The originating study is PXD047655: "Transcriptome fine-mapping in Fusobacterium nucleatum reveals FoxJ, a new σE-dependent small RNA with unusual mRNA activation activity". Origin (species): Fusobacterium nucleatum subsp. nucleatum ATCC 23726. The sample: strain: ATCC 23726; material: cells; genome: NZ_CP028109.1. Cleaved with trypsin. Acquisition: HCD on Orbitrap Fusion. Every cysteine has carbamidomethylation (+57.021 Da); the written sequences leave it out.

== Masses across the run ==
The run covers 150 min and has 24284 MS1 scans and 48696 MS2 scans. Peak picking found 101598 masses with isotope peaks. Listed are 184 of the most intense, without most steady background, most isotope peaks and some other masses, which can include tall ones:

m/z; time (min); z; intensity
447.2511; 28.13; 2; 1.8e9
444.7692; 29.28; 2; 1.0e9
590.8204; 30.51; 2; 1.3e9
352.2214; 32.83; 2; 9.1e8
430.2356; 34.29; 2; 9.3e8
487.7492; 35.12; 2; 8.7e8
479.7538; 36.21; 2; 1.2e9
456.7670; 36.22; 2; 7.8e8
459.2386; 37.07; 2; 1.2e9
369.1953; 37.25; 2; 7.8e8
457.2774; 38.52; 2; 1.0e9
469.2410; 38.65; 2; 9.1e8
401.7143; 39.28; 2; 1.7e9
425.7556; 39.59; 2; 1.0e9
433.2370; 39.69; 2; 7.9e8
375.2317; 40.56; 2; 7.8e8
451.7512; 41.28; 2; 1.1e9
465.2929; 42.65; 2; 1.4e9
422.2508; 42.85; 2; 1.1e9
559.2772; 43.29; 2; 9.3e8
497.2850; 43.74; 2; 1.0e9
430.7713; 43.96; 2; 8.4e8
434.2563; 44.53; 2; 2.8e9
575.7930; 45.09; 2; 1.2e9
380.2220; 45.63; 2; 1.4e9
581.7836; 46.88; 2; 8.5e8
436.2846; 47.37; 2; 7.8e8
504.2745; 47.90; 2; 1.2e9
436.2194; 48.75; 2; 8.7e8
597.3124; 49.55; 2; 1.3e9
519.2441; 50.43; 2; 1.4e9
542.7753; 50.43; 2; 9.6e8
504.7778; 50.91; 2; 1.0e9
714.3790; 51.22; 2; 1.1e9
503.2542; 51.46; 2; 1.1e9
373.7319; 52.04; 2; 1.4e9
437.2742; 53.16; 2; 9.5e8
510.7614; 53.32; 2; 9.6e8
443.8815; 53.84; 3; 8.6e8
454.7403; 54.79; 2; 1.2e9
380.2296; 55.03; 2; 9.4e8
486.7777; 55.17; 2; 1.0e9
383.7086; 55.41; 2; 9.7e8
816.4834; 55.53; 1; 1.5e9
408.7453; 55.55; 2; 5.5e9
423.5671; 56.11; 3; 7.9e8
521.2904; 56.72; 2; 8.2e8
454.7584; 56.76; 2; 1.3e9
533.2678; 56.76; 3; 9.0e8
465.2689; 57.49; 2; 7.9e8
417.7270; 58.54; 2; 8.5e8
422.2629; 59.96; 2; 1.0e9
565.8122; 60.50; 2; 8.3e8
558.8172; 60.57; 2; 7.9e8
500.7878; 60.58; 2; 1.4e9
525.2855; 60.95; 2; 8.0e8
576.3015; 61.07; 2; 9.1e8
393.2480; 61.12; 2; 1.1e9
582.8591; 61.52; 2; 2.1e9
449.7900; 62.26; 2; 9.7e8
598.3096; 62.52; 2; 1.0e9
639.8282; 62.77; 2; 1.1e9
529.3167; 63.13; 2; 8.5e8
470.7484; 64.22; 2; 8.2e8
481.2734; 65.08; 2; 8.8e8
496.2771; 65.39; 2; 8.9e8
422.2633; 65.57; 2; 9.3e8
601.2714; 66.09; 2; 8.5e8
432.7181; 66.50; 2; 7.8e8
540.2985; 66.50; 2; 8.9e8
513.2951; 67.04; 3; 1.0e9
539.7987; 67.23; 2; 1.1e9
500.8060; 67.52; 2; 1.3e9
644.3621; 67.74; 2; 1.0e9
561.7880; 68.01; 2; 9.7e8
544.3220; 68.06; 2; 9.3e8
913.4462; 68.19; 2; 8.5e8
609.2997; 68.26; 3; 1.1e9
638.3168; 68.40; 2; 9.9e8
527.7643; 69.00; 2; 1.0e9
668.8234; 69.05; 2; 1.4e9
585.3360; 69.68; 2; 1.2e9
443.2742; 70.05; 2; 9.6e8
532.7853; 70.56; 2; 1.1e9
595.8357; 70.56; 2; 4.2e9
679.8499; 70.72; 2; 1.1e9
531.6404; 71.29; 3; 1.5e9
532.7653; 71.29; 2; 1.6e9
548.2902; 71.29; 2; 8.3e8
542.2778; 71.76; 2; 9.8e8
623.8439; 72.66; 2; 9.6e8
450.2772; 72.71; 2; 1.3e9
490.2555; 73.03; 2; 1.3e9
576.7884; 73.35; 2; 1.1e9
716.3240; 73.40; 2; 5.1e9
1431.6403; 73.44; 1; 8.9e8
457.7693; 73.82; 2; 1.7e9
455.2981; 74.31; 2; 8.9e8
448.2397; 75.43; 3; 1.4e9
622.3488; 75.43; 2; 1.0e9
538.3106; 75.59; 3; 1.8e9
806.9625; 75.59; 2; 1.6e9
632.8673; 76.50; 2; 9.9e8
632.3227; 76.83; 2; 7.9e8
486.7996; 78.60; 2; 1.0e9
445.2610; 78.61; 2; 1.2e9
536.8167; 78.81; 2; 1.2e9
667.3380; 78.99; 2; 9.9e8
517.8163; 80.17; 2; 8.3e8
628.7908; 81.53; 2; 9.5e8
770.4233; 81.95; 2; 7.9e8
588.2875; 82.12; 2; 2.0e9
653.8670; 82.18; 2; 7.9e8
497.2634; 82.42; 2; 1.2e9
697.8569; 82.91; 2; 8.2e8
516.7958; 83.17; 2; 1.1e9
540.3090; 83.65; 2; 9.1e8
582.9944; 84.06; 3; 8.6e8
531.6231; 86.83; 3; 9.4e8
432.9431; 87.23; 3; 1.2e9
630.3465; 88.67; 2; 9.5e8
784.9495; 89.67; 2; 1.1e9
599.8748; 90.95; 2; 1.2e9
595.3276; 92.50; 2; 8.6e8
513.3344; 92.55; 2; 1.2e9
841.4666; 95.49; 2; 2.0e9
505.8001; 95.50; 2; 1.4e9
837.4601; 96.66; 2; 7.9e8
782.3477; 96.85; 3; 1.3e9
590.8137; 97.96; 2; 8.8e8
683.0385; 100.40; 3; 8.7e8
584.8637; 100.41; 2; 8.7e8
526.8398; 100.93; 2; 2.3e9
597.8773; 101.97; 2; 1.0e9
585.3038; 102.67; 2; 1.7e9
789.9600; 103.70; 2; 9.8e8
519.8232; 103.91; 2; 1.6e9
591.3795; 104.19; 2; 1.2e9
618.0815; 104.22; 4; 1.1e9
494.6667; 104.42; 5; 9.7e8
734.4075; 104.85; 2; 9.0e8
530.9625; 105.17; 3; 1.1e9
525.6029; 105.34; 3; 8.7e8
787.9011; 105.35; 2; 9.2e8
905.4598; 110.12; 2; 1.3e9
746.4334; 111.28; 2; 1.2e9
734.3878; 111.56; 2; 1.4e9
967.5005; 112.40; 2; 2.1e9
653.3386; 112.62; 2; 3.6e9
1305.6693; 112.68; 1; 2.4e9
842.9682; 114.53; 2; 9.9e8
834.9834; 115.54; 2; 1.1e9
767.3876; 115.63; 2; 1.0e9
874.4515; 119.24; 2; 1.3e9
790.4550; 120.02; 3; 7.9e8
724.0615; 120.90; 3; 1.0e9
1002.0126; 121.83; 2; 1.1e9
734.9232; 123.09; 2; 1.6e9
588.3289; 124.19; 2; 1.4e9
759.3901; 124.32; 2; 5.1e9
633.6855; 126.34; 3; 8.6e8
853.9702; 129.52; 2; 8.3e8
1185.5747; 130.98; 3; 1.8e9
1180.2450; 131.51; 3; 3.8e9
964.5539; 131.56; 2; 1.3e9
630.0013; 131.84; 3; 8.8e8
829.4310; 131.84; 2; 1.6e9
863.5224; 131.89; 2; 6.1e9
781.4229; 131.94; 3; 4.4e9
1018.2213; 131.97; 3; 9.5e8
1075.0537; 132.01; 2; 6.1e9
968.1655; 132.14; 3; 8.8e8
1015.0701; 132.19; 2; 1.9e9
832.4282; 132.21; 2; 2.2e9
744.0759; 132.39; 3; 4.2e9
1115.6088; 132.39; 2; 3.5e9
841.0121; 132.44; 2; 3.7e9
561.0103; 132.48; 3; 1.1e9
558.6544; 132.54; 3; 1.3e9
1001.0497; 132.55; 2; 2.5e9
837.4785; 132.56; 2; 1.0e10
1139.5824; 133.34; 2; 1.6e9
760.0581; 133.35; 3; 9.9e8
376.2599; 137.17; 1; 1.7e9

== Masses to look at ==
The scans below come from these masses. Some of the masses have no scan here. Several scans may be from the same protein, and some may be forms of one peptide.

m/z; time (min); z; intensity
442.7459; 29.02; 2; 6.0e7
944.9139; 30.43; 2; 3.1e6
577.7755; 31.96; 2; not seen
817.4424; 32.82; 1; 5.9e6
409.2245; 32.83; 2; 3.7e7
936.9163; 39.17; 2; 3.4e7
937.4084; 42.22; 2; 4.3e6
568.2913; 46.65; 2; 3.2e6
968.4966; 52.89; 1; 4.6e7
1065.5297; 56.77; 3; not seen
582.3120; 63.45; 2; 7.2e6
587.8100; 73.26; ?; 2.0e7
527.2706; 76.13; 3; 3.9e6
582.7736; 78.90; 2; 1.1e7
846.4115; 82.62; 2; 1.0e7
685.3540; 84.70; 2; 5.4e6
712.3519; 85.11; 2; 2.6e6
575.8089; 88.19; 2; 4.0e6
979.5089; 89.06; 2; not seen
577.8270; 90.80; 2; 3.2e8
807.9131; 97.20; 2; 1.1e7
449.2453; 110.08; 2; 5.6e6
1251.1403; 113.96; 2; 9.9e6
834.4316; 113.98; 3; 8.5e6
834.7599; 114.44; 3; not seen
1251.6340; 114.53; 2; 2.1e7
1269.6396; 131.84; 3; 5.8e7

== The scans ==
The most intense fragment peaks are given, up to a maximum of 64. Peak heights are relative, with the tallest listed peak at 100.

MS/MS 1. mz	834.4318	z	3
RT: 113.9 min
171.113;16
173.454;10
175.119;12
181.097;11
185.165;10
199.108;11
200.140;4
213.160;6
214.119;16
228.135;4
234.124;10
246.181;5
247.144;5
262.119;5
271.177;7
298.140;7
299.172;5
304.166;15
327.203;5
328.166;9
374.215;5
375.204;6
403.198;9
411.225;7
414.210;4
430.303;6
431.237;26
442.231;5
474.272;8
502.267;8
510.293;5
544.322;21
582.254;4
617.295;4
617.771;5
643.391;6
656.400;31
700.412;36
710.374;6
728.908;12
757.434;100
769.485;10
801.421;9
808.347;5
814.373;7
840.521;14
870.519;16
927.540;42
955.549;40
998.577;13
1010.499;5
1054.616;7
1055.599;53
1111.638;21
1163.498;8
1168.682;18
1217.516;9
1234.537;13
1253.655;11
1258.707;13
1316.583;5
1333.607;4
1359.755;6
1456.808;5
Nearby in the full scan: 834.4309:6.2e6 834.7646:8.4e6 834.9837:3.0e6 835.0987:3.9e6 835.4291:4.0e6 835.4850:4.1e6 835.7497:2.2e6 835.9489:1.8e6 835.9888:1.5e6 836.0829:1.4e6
Assigned peaks: 757.434 y8, 1055.599 y12, 927.540 y10, 700.412 y7, 431.237 y4, 544.322 y5, 1168.682 y13, 870.519 y9, 214.119 b2, 171.113 internal AV, 998.577 y11, 1234.537 b12, 175.119 y1, 1217.516 b12-NH3, 1163.498 b11, 814.373 b8, 643.391 y6, 327.203 b3, 299.172 internal LGAG, 374.215 y3, 442.231 b4, 1316.583 b13-NH3, 414.210 y4-NH3, 228.135 internal NL, 1333.607 b13, 200.140 internal NL-CO
Shortlist:
1) VNLDSNNGFSDAVLGAGIGGVLGAQR, 0.99
From: Complement resistance protein TraT (HMPREF0397_0203, D5RAG8)
Likely co-fragmented peptide: VLPTFGVDALPEALVK [z=2] - 213.160 b2, 246.181 y2, 430.303 y4, 656.400 y6, 769.485 y7, 840.521 y8, 955.549 y9, 1054.616 y10, 1111.638 y11, 1258.707 y12, 1359.755 y13, 1456.808 y14

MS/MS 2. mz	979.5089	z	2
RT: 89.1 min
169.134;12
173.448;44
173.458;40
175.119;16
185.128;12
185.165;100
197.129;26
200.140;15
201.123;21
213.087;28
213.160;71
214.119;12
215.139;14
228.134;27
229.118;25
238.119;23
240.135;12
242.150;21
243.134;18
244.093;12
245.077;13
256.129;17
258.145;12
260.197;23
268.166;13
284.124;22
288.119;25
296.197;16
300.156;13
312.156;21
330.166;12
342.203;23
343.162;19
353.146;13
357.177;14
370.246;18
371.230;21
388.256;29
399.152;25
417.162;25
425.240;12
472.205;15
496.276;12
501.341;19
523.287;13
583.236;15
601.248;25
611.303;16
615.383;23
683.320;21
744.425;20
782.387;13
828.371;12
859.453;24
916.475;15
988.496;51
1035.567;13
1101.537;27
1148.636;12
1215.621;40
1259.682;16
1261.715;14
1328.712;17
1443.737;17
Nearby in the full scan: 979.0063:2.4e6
Assigned peaks: 185.165 a2, 213.160 b2, 988.496 y8, 1215.621 y10, 388.256 y3, 417.162 internal ETAD, 288.119 internal TAD, 859.453 y7, 615.383 y5, 342.203 b3, 260.197 y2, 312.156 internal VET-H2O, 371.230 y3-NH3, 744.425 y6, 501.341 y4, 343.162 internal DIN, 370.246 y3-H2O, 1443.737 y12, 1328.712 y11, 611.303 b6-H2O, 472.205 internal NIED, 357.177 internal NIE, 300.156 internal ADI, 330.166 internal VET, 425.240 b4-H2O, 496.276 b5-H2O
Shortlist:
1) LVETADINIEDENIQLK with an M+1 precursor, 0.99
From: UbiD family decarboxylase (HMPREF0397_1769, D5REY4)

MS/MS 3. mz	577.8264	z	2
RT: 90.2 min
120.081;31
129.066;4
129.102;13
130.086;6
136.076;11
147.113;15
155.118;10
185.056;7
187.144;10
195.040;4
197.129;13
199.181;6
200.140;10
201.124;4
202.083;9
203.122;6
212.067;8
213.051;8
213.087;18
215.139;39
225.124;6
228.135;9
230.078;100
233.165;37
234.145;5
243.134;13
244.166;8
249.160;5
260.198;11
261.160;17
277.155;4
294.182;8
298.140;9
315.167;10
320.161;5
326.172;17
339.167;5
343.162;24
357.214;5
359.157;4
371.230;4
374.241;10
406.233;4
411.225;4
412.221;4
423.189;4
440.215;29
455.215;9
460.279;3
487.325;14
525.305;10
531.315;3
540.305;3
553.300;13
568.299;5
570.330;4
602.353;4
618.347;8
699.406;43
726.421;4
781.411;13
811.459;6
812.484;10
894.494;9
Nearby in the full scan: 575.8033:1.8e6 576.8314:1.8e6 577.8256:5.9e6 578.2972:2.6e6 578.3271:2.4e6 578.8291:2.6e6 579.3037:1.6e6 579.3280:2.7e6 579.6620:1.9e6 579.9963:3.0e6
Assigned peaks: 230.078 b2, 699.406 y6, 440.215 internal PDIN, 343.162 b3, 213.087 internal PD, 326.172 internal IPD, 147.113 y1, 487.325 y4, 129.102 y1-H2O, 553.300 b5, 781.411 b7, 260.198 y2, 374.241 y3, 812.484 y7, 315.167 a3, 525.305 a5, 200.140 internal NI-CO, 228.135 internal NI, 202.083 a2, 212.067 b2-H2O, 213.051 b2-NH3, 130.086 y1-NH3, 357.214 y3-NH3, 602.353 y5
Shortlist:
1) DNIIPDINIK, 0.99
From: UbiD family decarboxylase (HMPREF0397_1769, D5REY4)

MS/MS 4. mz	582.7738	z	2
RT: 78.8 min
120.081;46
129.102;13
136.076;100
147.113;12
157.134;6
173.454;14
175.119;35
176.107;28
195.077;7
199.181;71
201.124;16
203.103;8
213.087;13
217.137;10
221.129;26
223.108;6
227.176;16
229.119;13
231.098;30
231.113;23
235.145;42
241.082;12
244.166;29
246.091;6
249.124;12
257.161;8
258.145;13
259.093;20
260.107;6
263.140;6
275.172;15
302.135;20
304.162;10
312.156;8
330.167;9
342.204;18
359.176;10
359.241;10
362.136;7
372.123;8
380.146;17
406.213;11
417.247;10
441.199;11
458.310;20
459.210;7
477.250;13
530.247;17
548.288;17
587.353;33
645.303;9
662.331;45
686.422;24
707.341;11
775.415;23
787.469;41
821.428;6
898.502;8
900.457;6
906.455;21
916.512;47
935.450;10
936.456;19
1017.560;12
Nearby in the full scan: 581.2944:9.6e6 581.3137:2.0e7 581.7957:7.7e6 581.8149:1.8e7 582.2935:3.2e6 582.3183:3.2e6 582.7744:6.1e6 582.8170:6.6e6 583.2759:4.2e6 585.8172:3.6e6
Assigned peaks: 662.331 y5, 175.119 y1, 231.098 a2, 775.415 y6, 906.455 y7, 259.093 b2, 548.288 y4, 241.082 b2-H2O, 359.176 internal MLN, 417.247 y3, 304.162 y2, 645.303 y5-NH3, 372.123 b3-H2O, 362.136 a3
Shortlist:
1) EEMLNMIER, 0.99
From: Putative L-ribulose-5-phosphate 4-epimerase (fucA, D5RDA7)
Likely co-fragmented peptide: IIDITEAMQK [z=2] - 147.113 y1, 227.176 b2, 275.172 y2, 342.204 b3, 406.213 y3, 477.250 y4, 707.341 y6, 935.450 y8

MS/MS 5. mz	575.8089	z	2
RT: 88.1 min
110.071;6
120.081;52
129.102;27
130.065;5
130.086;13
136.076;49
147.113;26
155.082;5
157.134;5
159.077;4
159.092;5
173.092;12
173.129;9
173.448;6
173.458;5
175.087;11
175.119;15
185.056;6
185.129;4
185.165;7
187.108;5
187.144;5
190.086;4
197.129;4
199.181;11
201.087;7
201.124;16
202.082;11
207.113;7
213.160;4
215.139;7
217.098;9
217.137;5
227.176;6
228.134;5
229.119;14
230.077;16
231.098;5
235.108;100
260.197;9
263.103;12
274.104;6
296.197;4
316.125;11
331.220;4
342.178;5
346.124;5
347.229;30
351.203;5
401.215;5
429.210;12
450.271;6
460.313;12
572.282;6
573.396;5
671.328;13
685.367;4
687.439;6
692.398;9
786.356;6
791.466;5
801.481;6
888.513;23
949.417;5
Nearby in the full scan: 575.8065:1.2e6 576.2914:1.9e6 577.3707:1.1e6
Assigned peaks: 235.108 a2, 120.081 imm. F, 347.229 y3, 129.102 y1-H2O, 147.113 y1, 888.513 y8, 201.124 internal IS, 130.086 y1-NH3, 429.210 internal SNNL, 460.313 y4, 263.103 b2, 202.082 internal SN, 199.181 internal LI-CO, 316.125 internal SNN, 260.197 y2, 173.129 internal IS-CO, 687.439 y6, 227.176 internal LI, 801.481 y7, 573.396 y5, 342.178 internal NNL, 228.134 internal NL
Shortlist:
1) DFSNNLISLK, 0.99
From: UbiD family decarboxylase (HMPREF0397_1769, D5REY4)

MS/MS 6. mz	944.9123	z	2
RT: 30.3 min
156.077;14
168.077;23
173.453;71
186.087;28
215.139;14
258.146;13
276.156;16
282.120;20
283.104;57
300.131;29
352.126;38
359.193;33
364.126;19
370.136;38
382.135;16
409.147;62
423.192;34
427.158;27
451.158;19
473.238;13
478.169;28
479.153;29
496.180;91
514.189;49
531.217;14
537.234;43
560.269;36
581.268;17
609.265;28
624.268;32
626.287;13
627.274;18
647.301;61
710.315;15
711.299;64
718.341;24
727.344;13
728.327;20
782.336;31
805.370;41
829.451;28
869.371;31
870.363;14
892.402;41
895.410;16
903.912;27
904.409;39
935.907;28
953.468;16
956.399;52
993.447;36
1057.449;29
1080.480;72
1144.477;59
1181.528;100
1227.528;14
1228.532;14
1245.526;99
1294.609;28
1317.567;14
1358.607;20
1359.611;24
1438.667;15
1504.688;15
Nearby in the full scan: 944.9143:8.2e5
Assigned peaks: 1181.528 y12-CH4SO, 1245.526 y12, 1080.480 y11-CH4SO, 711.299 y6, 647.301 y6-CH4SO, 1144.477 y11, 283.104 b3-NH3, 956.399 y9, 514.189 b6-NH3, 537.234 y4, 805.370 y8-CH4SO, 892.402 y9-CH4SO, 370.136 b4-NH3, 993.447 y10-CH4SO, 560.269 y5-CH4SO, 423.192 y3, 359.193 y3-CH4SO, 624.268 y5, 782.336 y7, 869.371 y8, 1057.449 y10, 300.131 b3, 1294.609 y13-CH4SO, 935.907 precursor-H2O++, 186.087 b2, 427.158 b5-NH3, 1359.611 y13 iso1, 718.341 y7-CH4SO, 168.077 b2-H2O, 728.327 b8-NH3, 1358.607 y13, 282.120 b3-H2O, 627.274 b7-NH3, 276.156 y2, 1438.667 y15-CH4SO, 1228.532 y12-H2O iso1, 215.139 internal IT, 1227.528 y12-H2O, 531.217 b6, 473.238 y4-CH4SO, 626.287 b7-H2O, 727.344 b8-H2O, 258.146 y2-H2O
Shortlist:
1) QGNSGSITSTSSASSNM(ox)EK, 0.99
From: Complement resistance protein TraT (HMPREF0397_0203, D5RAG8)

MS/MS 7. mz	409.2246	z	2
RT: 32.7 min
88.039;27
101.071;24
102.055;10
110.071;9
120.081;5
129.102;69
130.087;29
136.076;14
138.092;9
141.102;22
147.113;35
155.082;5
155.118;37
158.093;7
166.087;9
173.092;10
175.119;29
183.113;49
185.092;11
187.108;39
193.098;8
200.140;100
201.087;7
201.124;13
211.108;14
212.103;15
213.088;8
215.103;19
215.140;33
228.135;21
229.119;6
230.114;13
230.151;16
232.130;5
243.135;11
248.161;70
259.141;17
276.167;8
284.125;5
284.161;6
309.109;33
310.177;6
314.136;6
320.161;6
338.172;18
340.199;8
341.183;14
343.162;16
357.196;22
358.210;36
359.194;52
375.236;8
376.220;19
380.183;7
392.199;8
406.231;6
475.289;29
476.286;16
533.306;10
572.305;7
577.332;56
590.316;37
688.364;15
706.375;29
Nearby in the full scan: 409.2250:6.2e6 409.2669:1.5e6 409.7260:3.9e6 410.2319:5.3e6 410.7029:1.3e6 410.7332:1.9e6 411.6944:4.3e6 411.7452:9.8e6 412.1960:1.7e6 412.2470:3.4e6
Assigned peaks: 200.140 a2, 248.161 y2, 129.102 y1-H2O, 359.194 y3-NH3, 590.316 y5, 358.210 y3-H2O, 147.113 y1, 475.289 y4, 130.087 y1-NH3, 88.039 imm. D, 101.071 imm. Q, 228.135 b2, 376.220 y3, 230.151 y2-H2O, 343.162 b3, 211.108 b2-NH3, 572.305 y5-H2O
Shortlist:
1) NLDVQTK, 0.99
From: Complement resistance protein TraT (HMPREF0397_0203, D5RAG8)

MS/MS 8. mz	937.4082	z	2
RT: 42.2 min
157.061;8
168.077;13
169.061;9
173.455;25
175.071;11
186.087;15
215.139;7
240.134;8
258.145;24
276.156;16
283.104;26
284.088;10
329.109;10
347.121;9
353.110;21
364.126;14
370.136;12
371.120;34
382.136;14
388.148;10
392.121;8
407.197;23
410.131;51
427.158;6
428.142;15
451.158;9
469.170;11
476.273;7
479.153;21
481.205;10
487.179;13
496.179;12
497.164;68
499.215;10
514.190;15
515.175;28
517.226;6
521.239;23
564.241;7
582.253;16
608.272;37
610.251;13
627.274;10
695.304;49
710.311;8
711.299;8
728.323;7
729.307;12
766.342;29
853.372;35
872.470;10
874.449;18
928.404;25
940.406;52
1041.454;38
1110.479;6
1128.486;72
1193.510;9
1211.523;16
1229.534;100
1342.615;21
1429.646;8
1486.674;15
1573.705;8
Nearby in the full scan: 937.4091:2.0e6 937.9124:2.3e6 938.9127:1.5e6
Assigned peaks: 1229.534 y12, 1128.486 y11, 940.406 y9, 695.304 y6, 1041.454 y10, 608.272 y5, 853.372 y8, 371.120 b4-NH3, 766.342 y7, 515.175 b6-NH3, 283.104 b3-H2O, 928.404 precursor-H2O++, 258.145 y2-H2O, 521.239 y4, 407.197 y3, 1342.615 y13, 1211.523 y12-H2O, 276.156 y2, 428.142 b5-NH3, 186.087 b2, 514.190 b6-H2O, 1486.674 y15, 168.077 b2-H2O, 370.136 b4-H2O, 729.307 b8-NH3, 175.071 internal SS, 284.088 b3-NH3, 627.274 b7-H2O, 388.148 b4, 169.061 b2-NH3, 347.121 internal N(deam)SGS, 1573.705 y16, 157.061 internal SS-H2O, 1429.646 y14, 728.323 b8-H2O, 215.139 internal IT, 427.158 b5-H2O, 1110.479 y11-H2O
Shortlist:
1) QGN(deam)SGSITSTSSASSNMEK, 0.99
From: Complement resistance protein TraT (HMPREF0397_0203, D5RAG8)

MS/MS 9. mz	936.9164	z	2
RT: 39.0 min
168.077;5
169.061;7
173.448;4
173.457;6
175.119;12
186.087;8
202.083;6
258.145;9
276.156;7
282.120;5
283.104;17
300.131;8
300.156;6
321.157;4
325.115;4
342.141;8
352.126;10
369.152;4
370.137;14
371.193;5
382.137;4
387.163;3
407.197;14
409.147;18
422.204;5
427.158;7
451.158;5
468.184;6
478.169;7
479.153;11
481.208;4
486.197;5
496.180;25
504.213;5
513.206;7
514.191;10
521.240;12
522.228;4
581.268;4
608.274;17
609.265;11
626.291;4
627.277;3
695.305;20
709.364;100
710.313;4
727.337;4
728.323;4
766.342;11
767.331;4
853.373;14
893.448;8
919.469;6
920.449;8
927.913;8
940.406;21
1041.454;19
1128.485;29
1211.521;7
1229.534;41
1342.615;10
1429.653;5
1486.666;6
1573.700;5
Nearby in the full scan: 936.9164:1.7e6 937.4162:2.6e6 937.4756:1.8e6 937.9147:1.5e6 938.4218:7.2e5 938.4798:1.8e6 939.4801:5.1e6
Compared with scan 8, the neutral mass is about 0.98 Da lighter. The peaks in common include scan 8's y9, y10, y11, y12, y13, y14, y15 and y16. Moved by the same mass: that scan's b4 to 387.163.
Assigned peaks: 1229.534 y12, 1128.485 y11, 940.406 y9, 695.305 y6, 1041.454 y10, 283.104 b3-NH3, 608.274 y5, 370.137 b4-NH3, 407.197 y3, 853.373 y8, 521.240 y4, 766.342 y7, 1342.615 y13, 514.191 b6-NH3, 258.145 y2-H2O, 186.087 b2, 300.131 b3, 927.913 precursor-H2O++, 513.206 b6-H2O, 1211.521 y12-H2O, 276.156 y2, 427.158 b5-NH3, 169.061 b2-NH3, 202.083 internal NS, 1486.666 y15, 168.077 b2-H2O, 1573.700 y16, 282.120 b3-H2O, 504.213 y4-NH3, 1429.653 y14, 727.337 b8-H2O, 728.323 b8-NH3, 369.152 b4-H2O, 626.291 b7-H2O, 387.163 b4, 627.277 b7-NH3
Shortlist:
1) QGNSGSITSTSSASSNMEK, 0.99
From: Complement resistance protein TraT (HMPREF0397_0203, D5RAG8)

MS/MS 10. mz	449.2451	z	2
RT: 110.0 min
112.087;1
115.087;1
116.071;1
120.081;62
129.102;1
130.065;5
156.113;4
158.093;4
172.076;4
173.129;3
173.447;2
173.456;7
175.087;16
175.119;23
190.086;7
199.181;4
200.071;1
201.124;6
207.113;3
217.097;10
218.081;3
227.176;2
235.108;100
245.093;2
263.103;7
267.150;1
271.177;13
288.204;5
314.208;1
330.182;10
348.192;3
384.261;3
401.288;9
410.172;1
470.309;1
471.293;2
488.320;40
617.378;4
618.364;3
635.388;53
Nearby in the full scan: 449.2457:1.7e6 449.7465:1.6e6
Assigned peaks: 235.108 a2, 120.081 imm. F, 635.388 y5, 488.320 y4, 175.119 y1, 271.177 y2-NH3, 330.182 internal FSL-H2O, 401.288 y3, 263.103 b2, 201.124 internal SL, 288.204 y2, 617.378 y5-H2O, 158.093 y1-NH3, 199.181 internal LI-CO, 618.364 y5-NH3, 384.261 y3-NH3, 173.129 internal SL-CO, 348.192 internal FSL, 227.176 internal LI, 471.293 y4-NH3, 245.093 b2-H2O, 470.309 y4-H2O, 112.087 imm. R-NH3, 314.208 internal SLI, 410.172 b3
Shortlist:
1) DFFSLIR, 0.70
2) DFFSLLR, 0.25
Leucine and isoleucine cannot be told apart here.
From: UbiD family decarboxylase (HMPREF0397_1769, D5REY4)

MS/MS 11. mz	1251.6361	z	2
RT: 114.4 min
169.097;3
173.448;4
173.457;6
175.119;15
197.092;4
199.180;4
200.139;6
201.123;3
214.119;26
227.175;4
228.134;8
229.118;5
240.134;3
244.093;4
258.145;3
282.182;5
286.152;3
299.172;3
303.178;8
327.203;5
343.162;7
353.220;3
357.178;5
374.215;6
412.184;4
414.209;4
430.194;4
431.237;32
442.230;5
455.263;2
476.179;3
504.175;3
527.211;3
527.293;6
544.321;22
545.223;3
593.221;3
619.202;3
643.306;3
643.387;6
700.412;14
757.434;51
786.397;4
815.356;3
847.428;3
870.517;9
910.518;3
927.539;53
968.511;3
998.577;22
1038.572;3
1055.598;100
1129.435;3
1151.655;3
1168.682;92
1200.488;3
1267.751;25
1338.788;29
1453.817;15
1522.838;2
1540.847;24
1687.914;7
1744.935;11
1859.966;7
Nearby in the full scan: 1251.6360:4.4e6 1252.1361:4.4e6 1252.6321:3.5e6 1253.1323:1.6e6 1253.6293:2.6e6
Assigned peaks: 1055.598 y12, 1168.682 y13, 927.539 y10, 757.434 y8, 431.237 y4, 1338.788 y15, 214.119 b2, 1267.751 y14, 1540.847 y17, 544.321 y5, 998.577 y11, 1453.817 y16, 175.119 y1, 700.412 y7, 1744.935 y19, 870.517 y9, 303.178 y2, 228.134 internal NL, 1687.914 y18, 343.162 internal NLD, 374.215 y3, 643.387 y6, 200.139 internal NL-CO, 527.293 y5-NH3, 442.230 b4, 229.118 internal LD, 327.203 b3, 414.209 y4-NH3, 430.194 internal NLDS, 197.092 b2-NH3, 1151.655 y13-NH3, 1038.572 y12-NH3, 910.518 y10-NH3, 201.123 internal LD-CO, 286.152 y2-NH3, 299.172 internal LGAG, 815.356 b8, 1522.838 y17-H2O
Shortlist:
1) VNLDSDNGFSDAVLGAGIGGVLGAQR, 0.95
From: Complement resistance protein TraT (HMPREF0397_0203, D5RAG8) (or a close relative)

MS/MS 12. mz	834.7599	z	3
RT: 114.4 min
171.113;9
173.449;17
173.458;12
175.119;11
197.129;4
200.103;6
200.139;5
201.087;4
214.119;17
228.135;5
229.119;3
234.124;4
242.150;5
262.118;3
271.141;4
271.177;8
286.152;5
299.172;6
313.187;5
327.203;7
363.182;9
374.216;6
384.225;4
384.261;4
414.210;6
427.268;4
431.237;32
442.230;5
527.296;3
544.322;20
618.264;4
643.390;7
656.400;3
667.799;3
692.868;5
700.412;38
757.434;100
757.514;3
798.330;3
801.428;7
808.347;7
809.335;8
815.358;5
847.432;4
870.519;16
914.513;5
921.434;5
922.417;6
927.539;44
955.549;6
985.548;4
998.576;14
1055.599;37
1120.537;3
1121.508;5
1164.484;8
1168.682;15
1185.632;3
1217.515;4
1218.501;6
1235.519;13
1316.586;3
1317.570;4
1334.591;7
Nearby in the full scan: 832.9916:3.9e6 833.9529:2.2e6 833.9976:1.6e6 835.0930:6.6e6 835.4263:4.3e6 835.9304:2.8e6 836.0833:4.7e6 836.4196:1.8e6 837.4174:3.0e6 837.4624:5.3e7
The same neutral mass as scan 11, at another charge and at about the same time. Shared peaks include that scan's y6, y7, y8, y9, y10, y11, y12 and y13.
Assigned peaks: 757.434 y8, 927.539 y10, 700.412 y7, 1055.599 y12, 431.237 y4, 544.322 y5, 214.119 b2, 870.519 y9, 1168.682 y13, 998.576 y11, 1235.519 b12, 175.119 y1, 171.113 internal AV, 1164.484 b11, 1334.591 b13, 327.203 b3, 643.390 y6, 374.216 y3, 200.103 internal AQ, 299.172 internal LGAG, 1218.501 b12-NH3, 414.210 y4-NH3, 242.150 internal LGA, 228.135 internal NL, 200.139 internal NL-CO, 442.230 b4, 815.358 b8, 286.152 y2-NH3, 1317.570 b13-NH3, 1217.515 b12-H2O, 527.296 y5-NH3, 1316.586 b13-H2O, 229.119 internal LD, 798.330 b8-NH3
Shortlist:
1) VNLDSDNGFSDAVLGAGIGGVLGAQR, 0.99
From: Complement resistance protein TraT (HMPREF0397_0203, D5RAG8) (or a close relative)

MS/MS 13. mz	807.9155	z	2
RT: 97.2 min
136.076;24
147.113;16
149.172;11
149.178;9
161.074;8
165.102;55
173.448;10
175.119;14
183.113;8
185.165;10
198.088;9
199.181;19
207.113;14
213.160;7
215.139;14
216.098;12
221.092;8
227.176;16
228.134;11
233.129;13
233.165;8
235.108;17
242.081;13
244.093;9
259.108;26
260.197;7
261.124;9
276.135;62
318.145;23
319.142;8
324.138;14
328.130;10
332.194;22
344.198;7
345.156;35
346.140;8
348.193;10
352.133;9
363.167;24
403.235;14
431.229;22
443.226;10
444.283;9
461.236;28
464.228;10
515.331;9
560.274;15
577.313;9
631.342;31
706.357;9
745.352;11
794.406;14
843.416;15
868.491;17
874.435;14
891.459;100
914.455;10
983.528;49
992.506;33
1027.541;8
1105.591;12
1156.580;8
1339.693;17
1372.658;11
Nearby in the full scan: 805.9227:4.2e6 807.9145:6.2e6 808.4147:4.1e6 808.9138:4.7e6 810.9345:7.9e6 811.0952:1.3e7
Assigned peaks: 891.459 y8, 276.135 b2, 345.156 b3-H2O, 992.506 y9, 631.342 y6, 461.236 y4, 259.108 b2-NH3, 136.076 imm. Y, 363.167 b3, 318.145 internal PYG, 431.229 internal PYGI, 332.194 y3, 1339.693 y12, 235.108 internal SF, 147.113 y1, 560.274 internal PYGIE, 207.113 internal SF-CO, 874.435 y8-NH3, 215.139 internal LT, 794.406 y7, 233.129 internal PY-CO, 1105.591 y10, 216.098 internal QS, 348.193 internal SFL, 443.226 y4-H2O, 261.124 internal PY, 706.357 b6-H2O, 244.093 internal EN, 198.088 internal QS-H2O, 346.140 b3-NH3, 221.092 internal YG
Shortlist:
1) FQSFLTPYGIENAK, 0.99
From: UbiD family decarboxylase (HMPREF0397_1769, D5REY4)

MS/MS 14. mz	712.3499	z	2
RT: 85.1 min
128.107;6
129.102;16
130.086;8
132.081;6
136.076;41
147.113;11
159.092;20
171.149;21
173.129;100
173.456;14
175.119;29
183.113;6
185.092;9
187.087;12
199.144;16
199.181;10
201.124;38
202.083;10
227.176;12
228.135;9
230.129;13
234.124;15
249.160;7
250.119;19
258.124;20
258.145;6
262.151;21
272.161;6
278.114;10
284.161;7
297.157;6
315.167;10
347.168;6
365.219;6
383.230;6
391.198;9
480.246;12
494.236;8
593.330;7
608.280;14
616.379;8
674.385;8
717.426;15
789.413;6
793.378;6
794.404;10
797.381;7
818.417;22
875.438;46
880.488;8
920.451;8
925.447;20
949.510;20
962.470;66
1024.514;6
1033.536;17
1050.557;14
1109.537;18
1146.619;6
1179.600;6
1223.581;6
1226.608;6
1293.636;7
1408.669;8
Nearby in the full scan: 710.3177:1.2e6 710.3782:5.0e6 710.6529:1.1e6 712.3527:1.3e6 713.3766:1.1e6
Assigned peaks: 173.129 a2, 962.470 y9, 875.438 y8, 201.124 b2, 175.119 y1, 818.417 y7, 1109.537 y10, 608.280 y5, 315.167 b3, 494.236 y4, 347.168 y3, 1223.581 y11, 183.113 b2-H2O, 297.157 b3-H2O
Shortlist:
1) LSNFSGPINFGDR, 0.99
From: UbiD family decarboxylase (HMPREF0397_1769, D5REY4)

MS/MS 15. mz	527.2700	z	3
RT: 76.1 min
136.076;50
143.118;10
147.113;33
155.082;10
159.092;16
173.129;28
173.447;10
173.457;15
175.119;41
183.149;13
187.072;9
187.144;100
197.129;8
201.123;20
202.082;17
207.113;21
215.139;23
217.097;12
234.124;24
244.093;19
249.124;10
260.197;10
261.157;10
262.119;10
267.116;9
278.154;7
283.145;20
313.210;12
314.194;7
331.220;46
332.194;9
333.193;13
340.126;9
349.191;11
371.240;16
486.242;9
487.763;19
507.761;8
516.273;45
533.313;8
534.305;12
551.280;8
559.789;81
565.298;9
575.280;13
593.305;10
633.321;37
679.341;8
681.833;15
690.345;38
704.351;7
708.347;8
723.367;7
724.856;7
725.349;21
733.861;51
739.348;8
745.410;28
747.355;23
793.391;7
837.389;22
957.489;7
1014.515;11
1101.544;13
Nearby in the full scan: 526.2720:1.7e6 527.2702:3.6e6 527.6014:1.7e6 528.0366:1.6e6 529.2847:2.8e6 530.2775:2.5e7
Assigned peaks: 559.789 y10++, 733.861 y13++, 331.220 y2, 516.273 y9++, 175.119 y1, 690.345 y12++, 633.321 y11++, 173.129 a2, 234.124 internal NF-CO, 747.355 y6-NH3, 725.349 y13-NH3++, 201.123 b2, 487.763 y8++, 202.082 internal SN, 681.833 y12-NH3++, 1101.544 y10-NH3, 313.210 y2-H2O, 1014.515 y9-NH3, 262.119 internal NF, 155.082 internal GP, 486.242 y4-NH3, 551.280 y10-NH3++, 507.761 y9-NH3++, 724.856 y13-H2O++, 314.194 y2-NH3, 957.489 y8-NH3
Shortlist:
1) LSNFSGPINFGDRR, 0.99
From: UbiD family decarboxylase (HMPREF0397_1769, D5REY4)

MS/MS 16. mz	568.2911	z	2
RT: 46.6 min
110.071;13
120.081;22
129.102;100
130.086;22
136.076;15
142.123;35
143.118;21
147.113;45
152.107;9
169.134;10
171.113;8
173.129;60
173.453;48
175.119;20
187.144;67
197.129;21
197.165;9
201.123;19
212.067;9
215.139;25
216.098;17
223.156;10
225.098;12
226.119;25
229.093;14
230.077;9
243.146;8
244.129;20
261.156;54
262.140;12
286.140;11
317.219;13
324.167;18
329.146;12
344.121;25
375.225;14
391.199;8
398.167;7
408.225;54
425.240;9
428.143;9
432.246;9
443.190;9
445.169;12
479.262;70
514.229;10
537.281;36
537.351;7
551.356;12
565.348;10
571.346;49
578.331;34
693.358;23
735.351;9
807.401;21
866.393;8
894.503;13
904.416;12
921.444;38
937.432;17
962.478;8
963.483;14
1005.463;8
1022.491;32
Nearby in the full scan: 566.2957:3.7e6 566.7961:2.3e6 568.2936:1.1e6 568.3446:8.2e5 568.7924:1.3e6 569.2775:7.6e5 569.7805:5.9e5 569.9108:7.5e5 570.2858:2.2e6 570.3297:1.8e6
Assigned peaks: 129.102 y1-H2O, 479.262 y4, 187.144 a2, 261.156 y2, 408.225 y3, 147.113 y1, 921.444 y8, 578.331 y5, 1022.491 y9, 344.121 internal NND, 215.139 b2, 693.358 y6, 120.081 imm. F, 130.086 y1-NH3, 143.118 internal VA-CO, 807.401 y7, 197.129 b2-H2O, 244.129 y2-NH3, 216.098 internal TN, 229.093 internal NN, 904.416 y8-NH3, 445.169 internal TNND, 329.146 internal NDV, 286.140 internal DVA, 443.190 internal NNDV, 230.077 internal ND, 391.199 y3-NH3, 1005.463 y9-NH3, 243.146 y2-H2O, 171.113 internal VA
Shortlist:
1) ITNNDVAFNK, 0.99
From: UbiD family decarboxylase (HMPREF0397_1769, D5REY4)

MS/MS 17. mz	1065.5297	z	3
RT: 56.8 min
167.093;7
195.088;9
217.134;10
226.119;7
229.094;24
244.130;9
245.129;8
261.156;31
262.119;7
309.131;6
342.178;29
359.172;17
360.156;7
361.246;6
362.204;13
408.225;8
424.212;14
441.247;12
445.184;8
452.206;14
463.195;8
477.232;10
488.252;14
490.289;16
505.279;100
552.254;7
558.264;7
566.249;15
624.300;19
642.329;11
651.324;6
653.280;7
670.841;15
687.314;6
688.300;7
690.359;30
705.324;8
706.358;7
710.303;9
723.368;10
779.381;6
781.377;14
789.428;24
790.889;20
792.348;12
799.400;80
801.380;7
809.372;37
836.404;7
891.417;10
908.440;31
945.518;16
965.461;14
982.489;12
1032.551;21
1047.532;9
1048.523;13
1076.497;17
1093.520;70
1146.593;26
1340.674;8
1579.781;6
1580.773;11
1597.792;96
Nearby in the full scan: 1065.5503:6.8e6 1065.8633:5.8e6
Assigned peaks: none made
Shortlist: unknown

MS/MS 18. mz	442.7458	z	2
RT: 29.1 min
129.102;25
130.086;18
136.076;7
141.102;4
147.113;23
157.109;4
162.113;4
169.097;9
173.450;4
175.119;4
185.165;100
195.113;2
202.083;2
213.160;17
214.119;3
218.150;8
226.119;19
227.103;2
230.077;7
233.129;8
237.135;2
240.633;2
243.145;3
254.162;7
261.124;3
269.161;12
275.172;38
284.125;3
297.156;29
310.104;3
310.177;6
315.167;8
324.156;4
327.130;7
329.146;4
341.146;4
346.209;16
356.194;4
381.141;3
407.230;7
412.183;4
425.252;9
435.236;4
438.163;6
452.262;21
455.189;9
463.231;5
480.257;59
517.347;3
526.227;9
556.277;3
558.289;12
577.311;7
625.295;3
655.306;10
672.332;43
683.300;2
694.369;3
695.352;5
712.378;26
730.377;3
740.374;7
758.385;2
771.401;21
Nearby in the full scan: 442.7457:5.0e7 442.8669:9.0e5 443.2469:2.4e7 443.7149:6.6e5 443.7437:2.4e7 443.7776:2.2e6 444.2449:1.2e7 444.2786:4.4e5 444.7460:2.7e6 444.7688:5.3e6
Assigned peaks: 185.165 a2, 672.332 y7, 275.172 y3, 297.156 internal PAGA, 129.102 y1-H2O, 147.113 y1, 771.401 y8, 226.119 internal PAG, 130.086 y1-NH3, 213.160 b2, 346.209 y4, 558.289 y6, 655.306 y7-NH3, 169.097 internal PA, 218.150 y2, 327.130 internal NDP, 230.077 internal ND, 310.177 b3-NH3, 329.146 internal VND, 341.146 internal DPAG, 141.102 internal PA-CO, 214.119 internal VN, 284.125 internal DPA, 202.083 internal ND-CO
Shortlist:
1) IVNDPAGAK, 0.99
From: Complement resistance protein TraT (HMPREF0397_0203, D5RAG8)

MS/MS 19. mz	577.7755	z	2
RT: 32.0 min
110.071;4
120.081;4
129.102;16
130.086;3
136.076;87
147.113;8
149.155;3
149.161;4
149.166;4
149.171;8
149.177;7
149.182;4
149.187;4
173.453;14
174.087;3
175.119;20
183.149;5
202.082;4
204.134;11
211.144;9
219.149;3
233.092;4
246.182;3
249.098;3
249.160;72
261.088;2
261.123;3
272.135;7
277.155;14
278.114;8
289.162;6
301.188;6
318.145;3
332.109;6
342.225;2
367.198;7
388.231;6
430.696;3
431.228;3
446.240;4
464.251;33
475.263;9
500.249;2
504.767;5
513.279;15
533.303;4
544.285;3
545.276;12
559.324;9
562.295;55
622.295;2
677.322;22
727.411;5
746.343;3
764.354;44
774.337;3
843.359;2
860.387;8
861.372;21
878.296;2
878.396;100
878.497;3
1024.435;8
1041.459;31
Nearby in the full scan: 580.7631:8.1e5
Assigned peaks: 878.396 y8, 136.076 imm. Y, 249.160 a2, 562.295 y5, 764.354 y7, 1041.459 y9, 677.322 y6, 861.372 y8-NH3, 175.119 y1, 277.155 b2, 475.263 y4, 860.387 y8-H2O, 1024.435 y9-NH3, 278.114 internal YN, 272.135 y2-NH3, 289.162 y2, 388.231 y3, 202.082 internal NS, 544.285 y5-H2O, 430.696 y8-H2O++, 746.343 y7-H2O, 174.087 internal NS-CO
Shortlist:
1) IYNSDSSVNR, 0.99
From: UbiD family decarboxylase (HMPREF0397_1769, D5REY4)

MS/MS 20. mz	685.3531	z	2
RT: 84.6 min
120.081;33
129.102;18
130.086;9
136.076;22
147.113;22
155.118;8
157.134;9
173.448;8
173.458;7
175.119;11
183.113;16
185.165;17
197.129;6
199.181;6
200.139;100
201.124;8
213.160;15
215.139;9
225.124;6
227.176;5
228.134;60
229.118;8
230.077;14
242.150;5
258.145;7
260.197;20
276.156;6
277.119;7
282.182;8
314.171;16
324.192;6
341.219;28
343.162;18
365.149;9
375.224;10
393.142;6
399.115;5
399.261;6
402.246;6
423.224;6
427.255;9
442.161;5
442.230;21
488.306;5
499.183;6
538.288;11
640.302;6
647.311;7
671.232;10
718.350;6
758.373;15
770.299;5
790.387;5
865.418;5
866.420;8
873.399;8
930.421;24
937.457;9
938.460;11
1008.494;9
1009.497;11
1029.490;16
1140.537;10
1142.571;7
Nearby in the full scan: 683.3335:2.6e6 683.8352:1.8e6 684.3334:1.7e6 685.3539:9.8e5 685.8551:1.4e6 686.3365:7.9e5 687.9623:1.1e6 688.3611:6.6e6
Assigned peaks: 200.139 a2, 228.134 b2, 341.219 b3, 930.421 y8, 136.076 imm. Y, 147.113 y1, 260.197 y2, 129.102 y1-H2O, 185.165 internal IV-CO, 1029.490 y9, 758.373 y6, 213.160 internal IV, 230.077 internal GN(deam)G, 538.288 y4, 375.224 y3, 130.086 y1-NH3, 873.399 y7, 201.124 internal DI-CO, 229.118 internal DI, 1142.571 y10, 499.183 internal N(deam)GYY, 324.192 b3-NH3, 393.142 internal GN(deam)GY, 199.181 internal LI-CO, 442.161 internal YYD, 227.176 internal LI
Shortlist:
1) NLIVGN(deam)GYYDIK, 0.99
From: UbiD family decarboxylase (HMPREF0397_1769, D5REY4)

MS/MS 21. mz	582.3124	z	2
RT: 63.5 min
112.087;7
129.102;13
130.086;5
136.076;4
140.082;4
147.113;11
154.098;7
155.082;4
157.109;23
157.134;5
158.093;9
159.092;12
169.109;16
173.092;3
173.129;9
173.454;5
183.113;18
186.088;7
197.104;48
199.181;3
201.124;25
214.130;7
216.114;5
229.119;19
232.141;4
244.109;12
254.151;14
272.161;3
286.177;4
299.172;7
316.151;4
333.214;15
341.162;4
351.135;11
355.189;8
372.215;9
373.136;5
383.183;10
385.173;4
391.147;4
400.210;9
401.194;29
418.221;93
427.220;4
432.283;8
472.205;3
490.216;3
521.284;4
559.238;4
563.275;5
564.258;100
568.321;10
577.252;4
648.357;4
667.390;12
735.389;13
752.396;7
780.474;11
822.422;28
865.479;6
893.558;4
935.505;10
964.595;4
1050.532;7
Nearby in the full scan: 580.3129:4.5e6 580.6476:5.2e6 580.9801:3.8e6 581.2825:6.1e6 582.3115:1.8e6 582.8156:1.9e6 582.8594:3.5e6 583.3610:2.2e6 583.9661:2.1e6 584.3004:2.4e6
Assigned peaks: 822.422 y8, 201.124 a2, 229.119 b2, 333.214 y3, 735.389 y7, 129.102 y1-H2O, 147.113 y1, 935.505 y9, 432.283 y4, 1050.532 y10, 130.086 y1-NH3, 648.357 y6, 272.161 y5-H2O++
Shortlist:
1) LDISSSEVSVK, 0.99
From: UbiD family decarboxylase (HMPREF0397_1769, D5REY4)

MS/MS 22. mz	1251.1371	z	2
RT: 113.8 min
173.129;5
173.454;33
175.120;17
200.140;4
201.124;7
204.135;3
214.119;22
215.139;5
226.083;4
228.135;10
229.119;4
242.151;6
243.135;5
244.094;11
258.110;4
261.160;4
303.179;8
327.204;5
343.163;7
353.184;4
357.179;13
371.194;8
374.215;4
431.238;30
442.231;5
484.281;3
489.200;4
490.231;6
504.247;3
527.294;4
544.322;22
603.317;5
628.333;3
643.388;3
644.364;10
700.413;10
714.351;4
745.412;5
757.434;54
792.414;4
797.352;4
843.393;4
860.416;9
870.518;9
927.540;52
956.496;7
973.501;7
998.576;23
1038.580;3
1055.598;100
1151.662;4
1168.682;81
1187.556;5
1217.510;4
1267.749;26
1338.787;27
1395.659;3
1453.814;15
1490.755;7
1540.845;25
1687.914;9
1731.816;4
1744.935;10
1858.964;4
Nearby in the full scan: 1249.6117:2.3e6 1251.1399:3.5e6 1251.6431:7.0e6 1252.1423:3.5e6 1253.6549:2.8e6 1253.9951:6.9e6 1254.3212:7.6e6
The same neutral mass as scan 1, in a different charge state and at about the same time. The peaks in common include scan 1's y6, y7, y8, y9, y10, y11, y12 and y13.
Assigned peaks: 1055.598 y12, 1168.682 y13, 757.434 y8, 927.540 y10, 431.238 y4, 1338.787 y15, 1267.749 y14, 1540.845 y17, 998.576 y11, 544.322 y5, 214.119 b2, 175.120 y1, 1453.814 y16, 700.413 y7, 1744.935 y19, 228.135 internal NL, 870.518 y9, 1687.914 y18, 303.179 y2, 343.163 internal NLD, 201.124 internal LD-CO, 242.151 internal LGA, 327.204 b3, 442.231 b4, 229.119 internal LD, 374.215 y3, 200.140 internal NL-CO, 1151.662 y13-NH3, 527.294 y5-NH3, 1217.510 b12-NH3, 643.388 y6, 1038.580 y12-NH3
Shortlist:
1) VNLDSNNGFSDAVLGAGIGGVLGAQR, 0.99
From: Complement resistance protein TraT (HMPREF0397_0203, D5RAG8)

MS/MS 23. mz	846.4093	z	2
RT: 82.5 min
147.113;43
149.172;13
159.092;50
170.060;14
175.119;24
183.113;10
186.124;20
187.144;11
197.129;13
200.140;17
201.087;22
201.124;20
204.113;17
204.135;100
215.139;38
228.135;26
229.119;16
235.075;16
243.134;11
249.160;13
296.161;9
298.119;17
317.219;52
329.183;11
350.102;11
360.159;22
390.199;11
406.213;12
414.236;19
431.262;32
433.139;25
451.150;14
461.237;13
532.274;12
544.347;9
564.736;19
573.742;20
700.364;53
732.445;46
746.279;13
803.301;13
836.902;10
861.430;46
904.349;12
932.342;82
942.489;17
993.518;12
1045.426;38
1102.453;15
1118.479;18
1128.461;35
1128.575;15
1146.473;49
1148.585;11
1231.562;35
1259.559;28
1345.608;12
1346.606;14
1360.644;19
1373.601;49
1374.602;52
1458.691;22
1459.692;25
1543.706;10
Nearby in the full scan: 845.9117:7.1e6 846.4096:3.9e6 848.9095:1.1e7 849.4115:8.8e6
Assigned peaks: 700.364 y7, 159.092 imm. W, 147.113 y1, 1231.562 b11, 433.139 b4-H2O, 942.489 y9, 235.075 b2, 1128.575 y10, 451.150 b4, 461.237 y4, 532.274 y5, 390.199 y3, 350.102 b3
Shortlist:
1) M(ox)SDTIWLEPAAANEK, 0.90
From: Complement resistance protein TraT (HMPREF0397_0203, D5RAG8)

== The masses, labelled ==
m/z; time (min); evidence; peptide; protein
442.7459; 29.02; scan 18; IVNDPAGAK; Complement resistance protein TraT (D5RAG8)
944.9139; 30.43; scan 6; QGNSGSITSTSSASSNM(ox)EK; Complement resistance protein TraT (D5RAG8)
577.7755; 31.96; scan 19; IYNSDSSVNR; UbiD family decarboxylase (D5REY4)
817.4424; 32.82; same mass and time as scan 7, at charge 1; NLDVQTK; Complement resistance protein TraT (D5RAG8)
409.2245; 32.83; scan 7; NLDVQTK; Complement resistance protein TraT (D5RAG8)
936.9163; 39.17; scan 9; QGNSGSITSTSSASSNMEK; Complement resistance protein TraT (D5RAG8)
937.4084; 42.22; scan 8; QGN(deam)SGSITSTSSASSNMEK; Complement resistance protein TraT (D5RAG8)
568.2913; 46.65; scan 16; ITNNDVAFNK; UbiD family decarboxylase (D5REY4)
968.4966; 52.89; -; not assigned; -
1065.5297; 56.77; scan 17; not assigned; -
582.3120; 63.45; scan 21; LDISSSEVSVK; UbiD family decarboxylase (D5REY4)
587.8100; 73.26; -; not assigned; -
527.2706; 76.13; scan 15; LSNFSGPINFGDRR; UbiD family decarboxylase (D5REY4)
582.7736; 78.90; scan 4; EEMLNMIER; fucA
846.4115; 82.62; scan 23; M(ox)SDTIWLEPAAANEK; Complement resistance protein TraT (D5RAG8)
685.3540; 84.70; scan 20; NLIVGN(deam)GYYDIK; UbiD family decarboxylase (D5REY4)
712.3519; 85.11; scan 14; LSNFSGPINFGDR; UbiD family decarboxylase (D5REY4)
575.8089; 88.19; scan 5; DFSNNLISLK; UbiD family decarboxylase (D5REY4)
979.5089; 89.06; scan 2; LVETADINIEDENIQLK with an M+1 precursor; UbiD family decarboxylase (D5REY4)
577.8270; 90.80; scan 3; DNIIPDINIK; UbiD family decarboxylase (D5REY4)
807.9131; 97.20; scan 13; FQSFLTPYGIENAK; UbiD family decarboxylase (D5REY4)
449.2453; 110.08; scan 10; DFFSLIR (I or L uncertain); UbiD family decarboxylase (D5REY4)
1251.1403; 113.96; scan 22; VNLDSNNGFSDAVLGAGIGGVLGAQR; Complement resistance protein TraT (D5RAG8)
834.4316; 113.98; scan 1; VNLDSNNGFSDAVLGAGIGGVLGAQR; Complement resistance protein TraT (D5RAG8)
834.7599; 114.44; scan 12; VNLDSDNGFSDAVLGAGIGGVLGAQR; Complement resistance protein TraT (D5RAG8) (or a close relative)
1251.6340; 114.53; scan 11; VNLDSDNGFSDAVLGAGIGGVLGAQR; Complement resistance protein TraT (D5RAG8) (or a close relative)
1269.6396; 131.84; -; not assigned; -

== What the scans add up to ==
- Scans 1, 6, 7, 8, 9, 11, 12, 18, 22 and 23: 6 peptides of Complement resistance protein TraT (HMPREF0397_0203, D5RAG8). These scans cover residues 32-53, 84-92, 105-130 and 186-204 of its 239 residues. 1 of the peptides could also come from a close relative.
- Scans 2, 3, 5, 10, 13, 14, 15, 16, 19, 20 and 21: 11 peptides of UbiD family decarboxylase (HMPREF0397_1769, D5REY4). These scans cover residues 173-189, 429-438, 651-660, 679-688, 906-916, 946-957, 976-989, 1023-1036, 1129-1135 and 1361-1370 of its 1490 residues.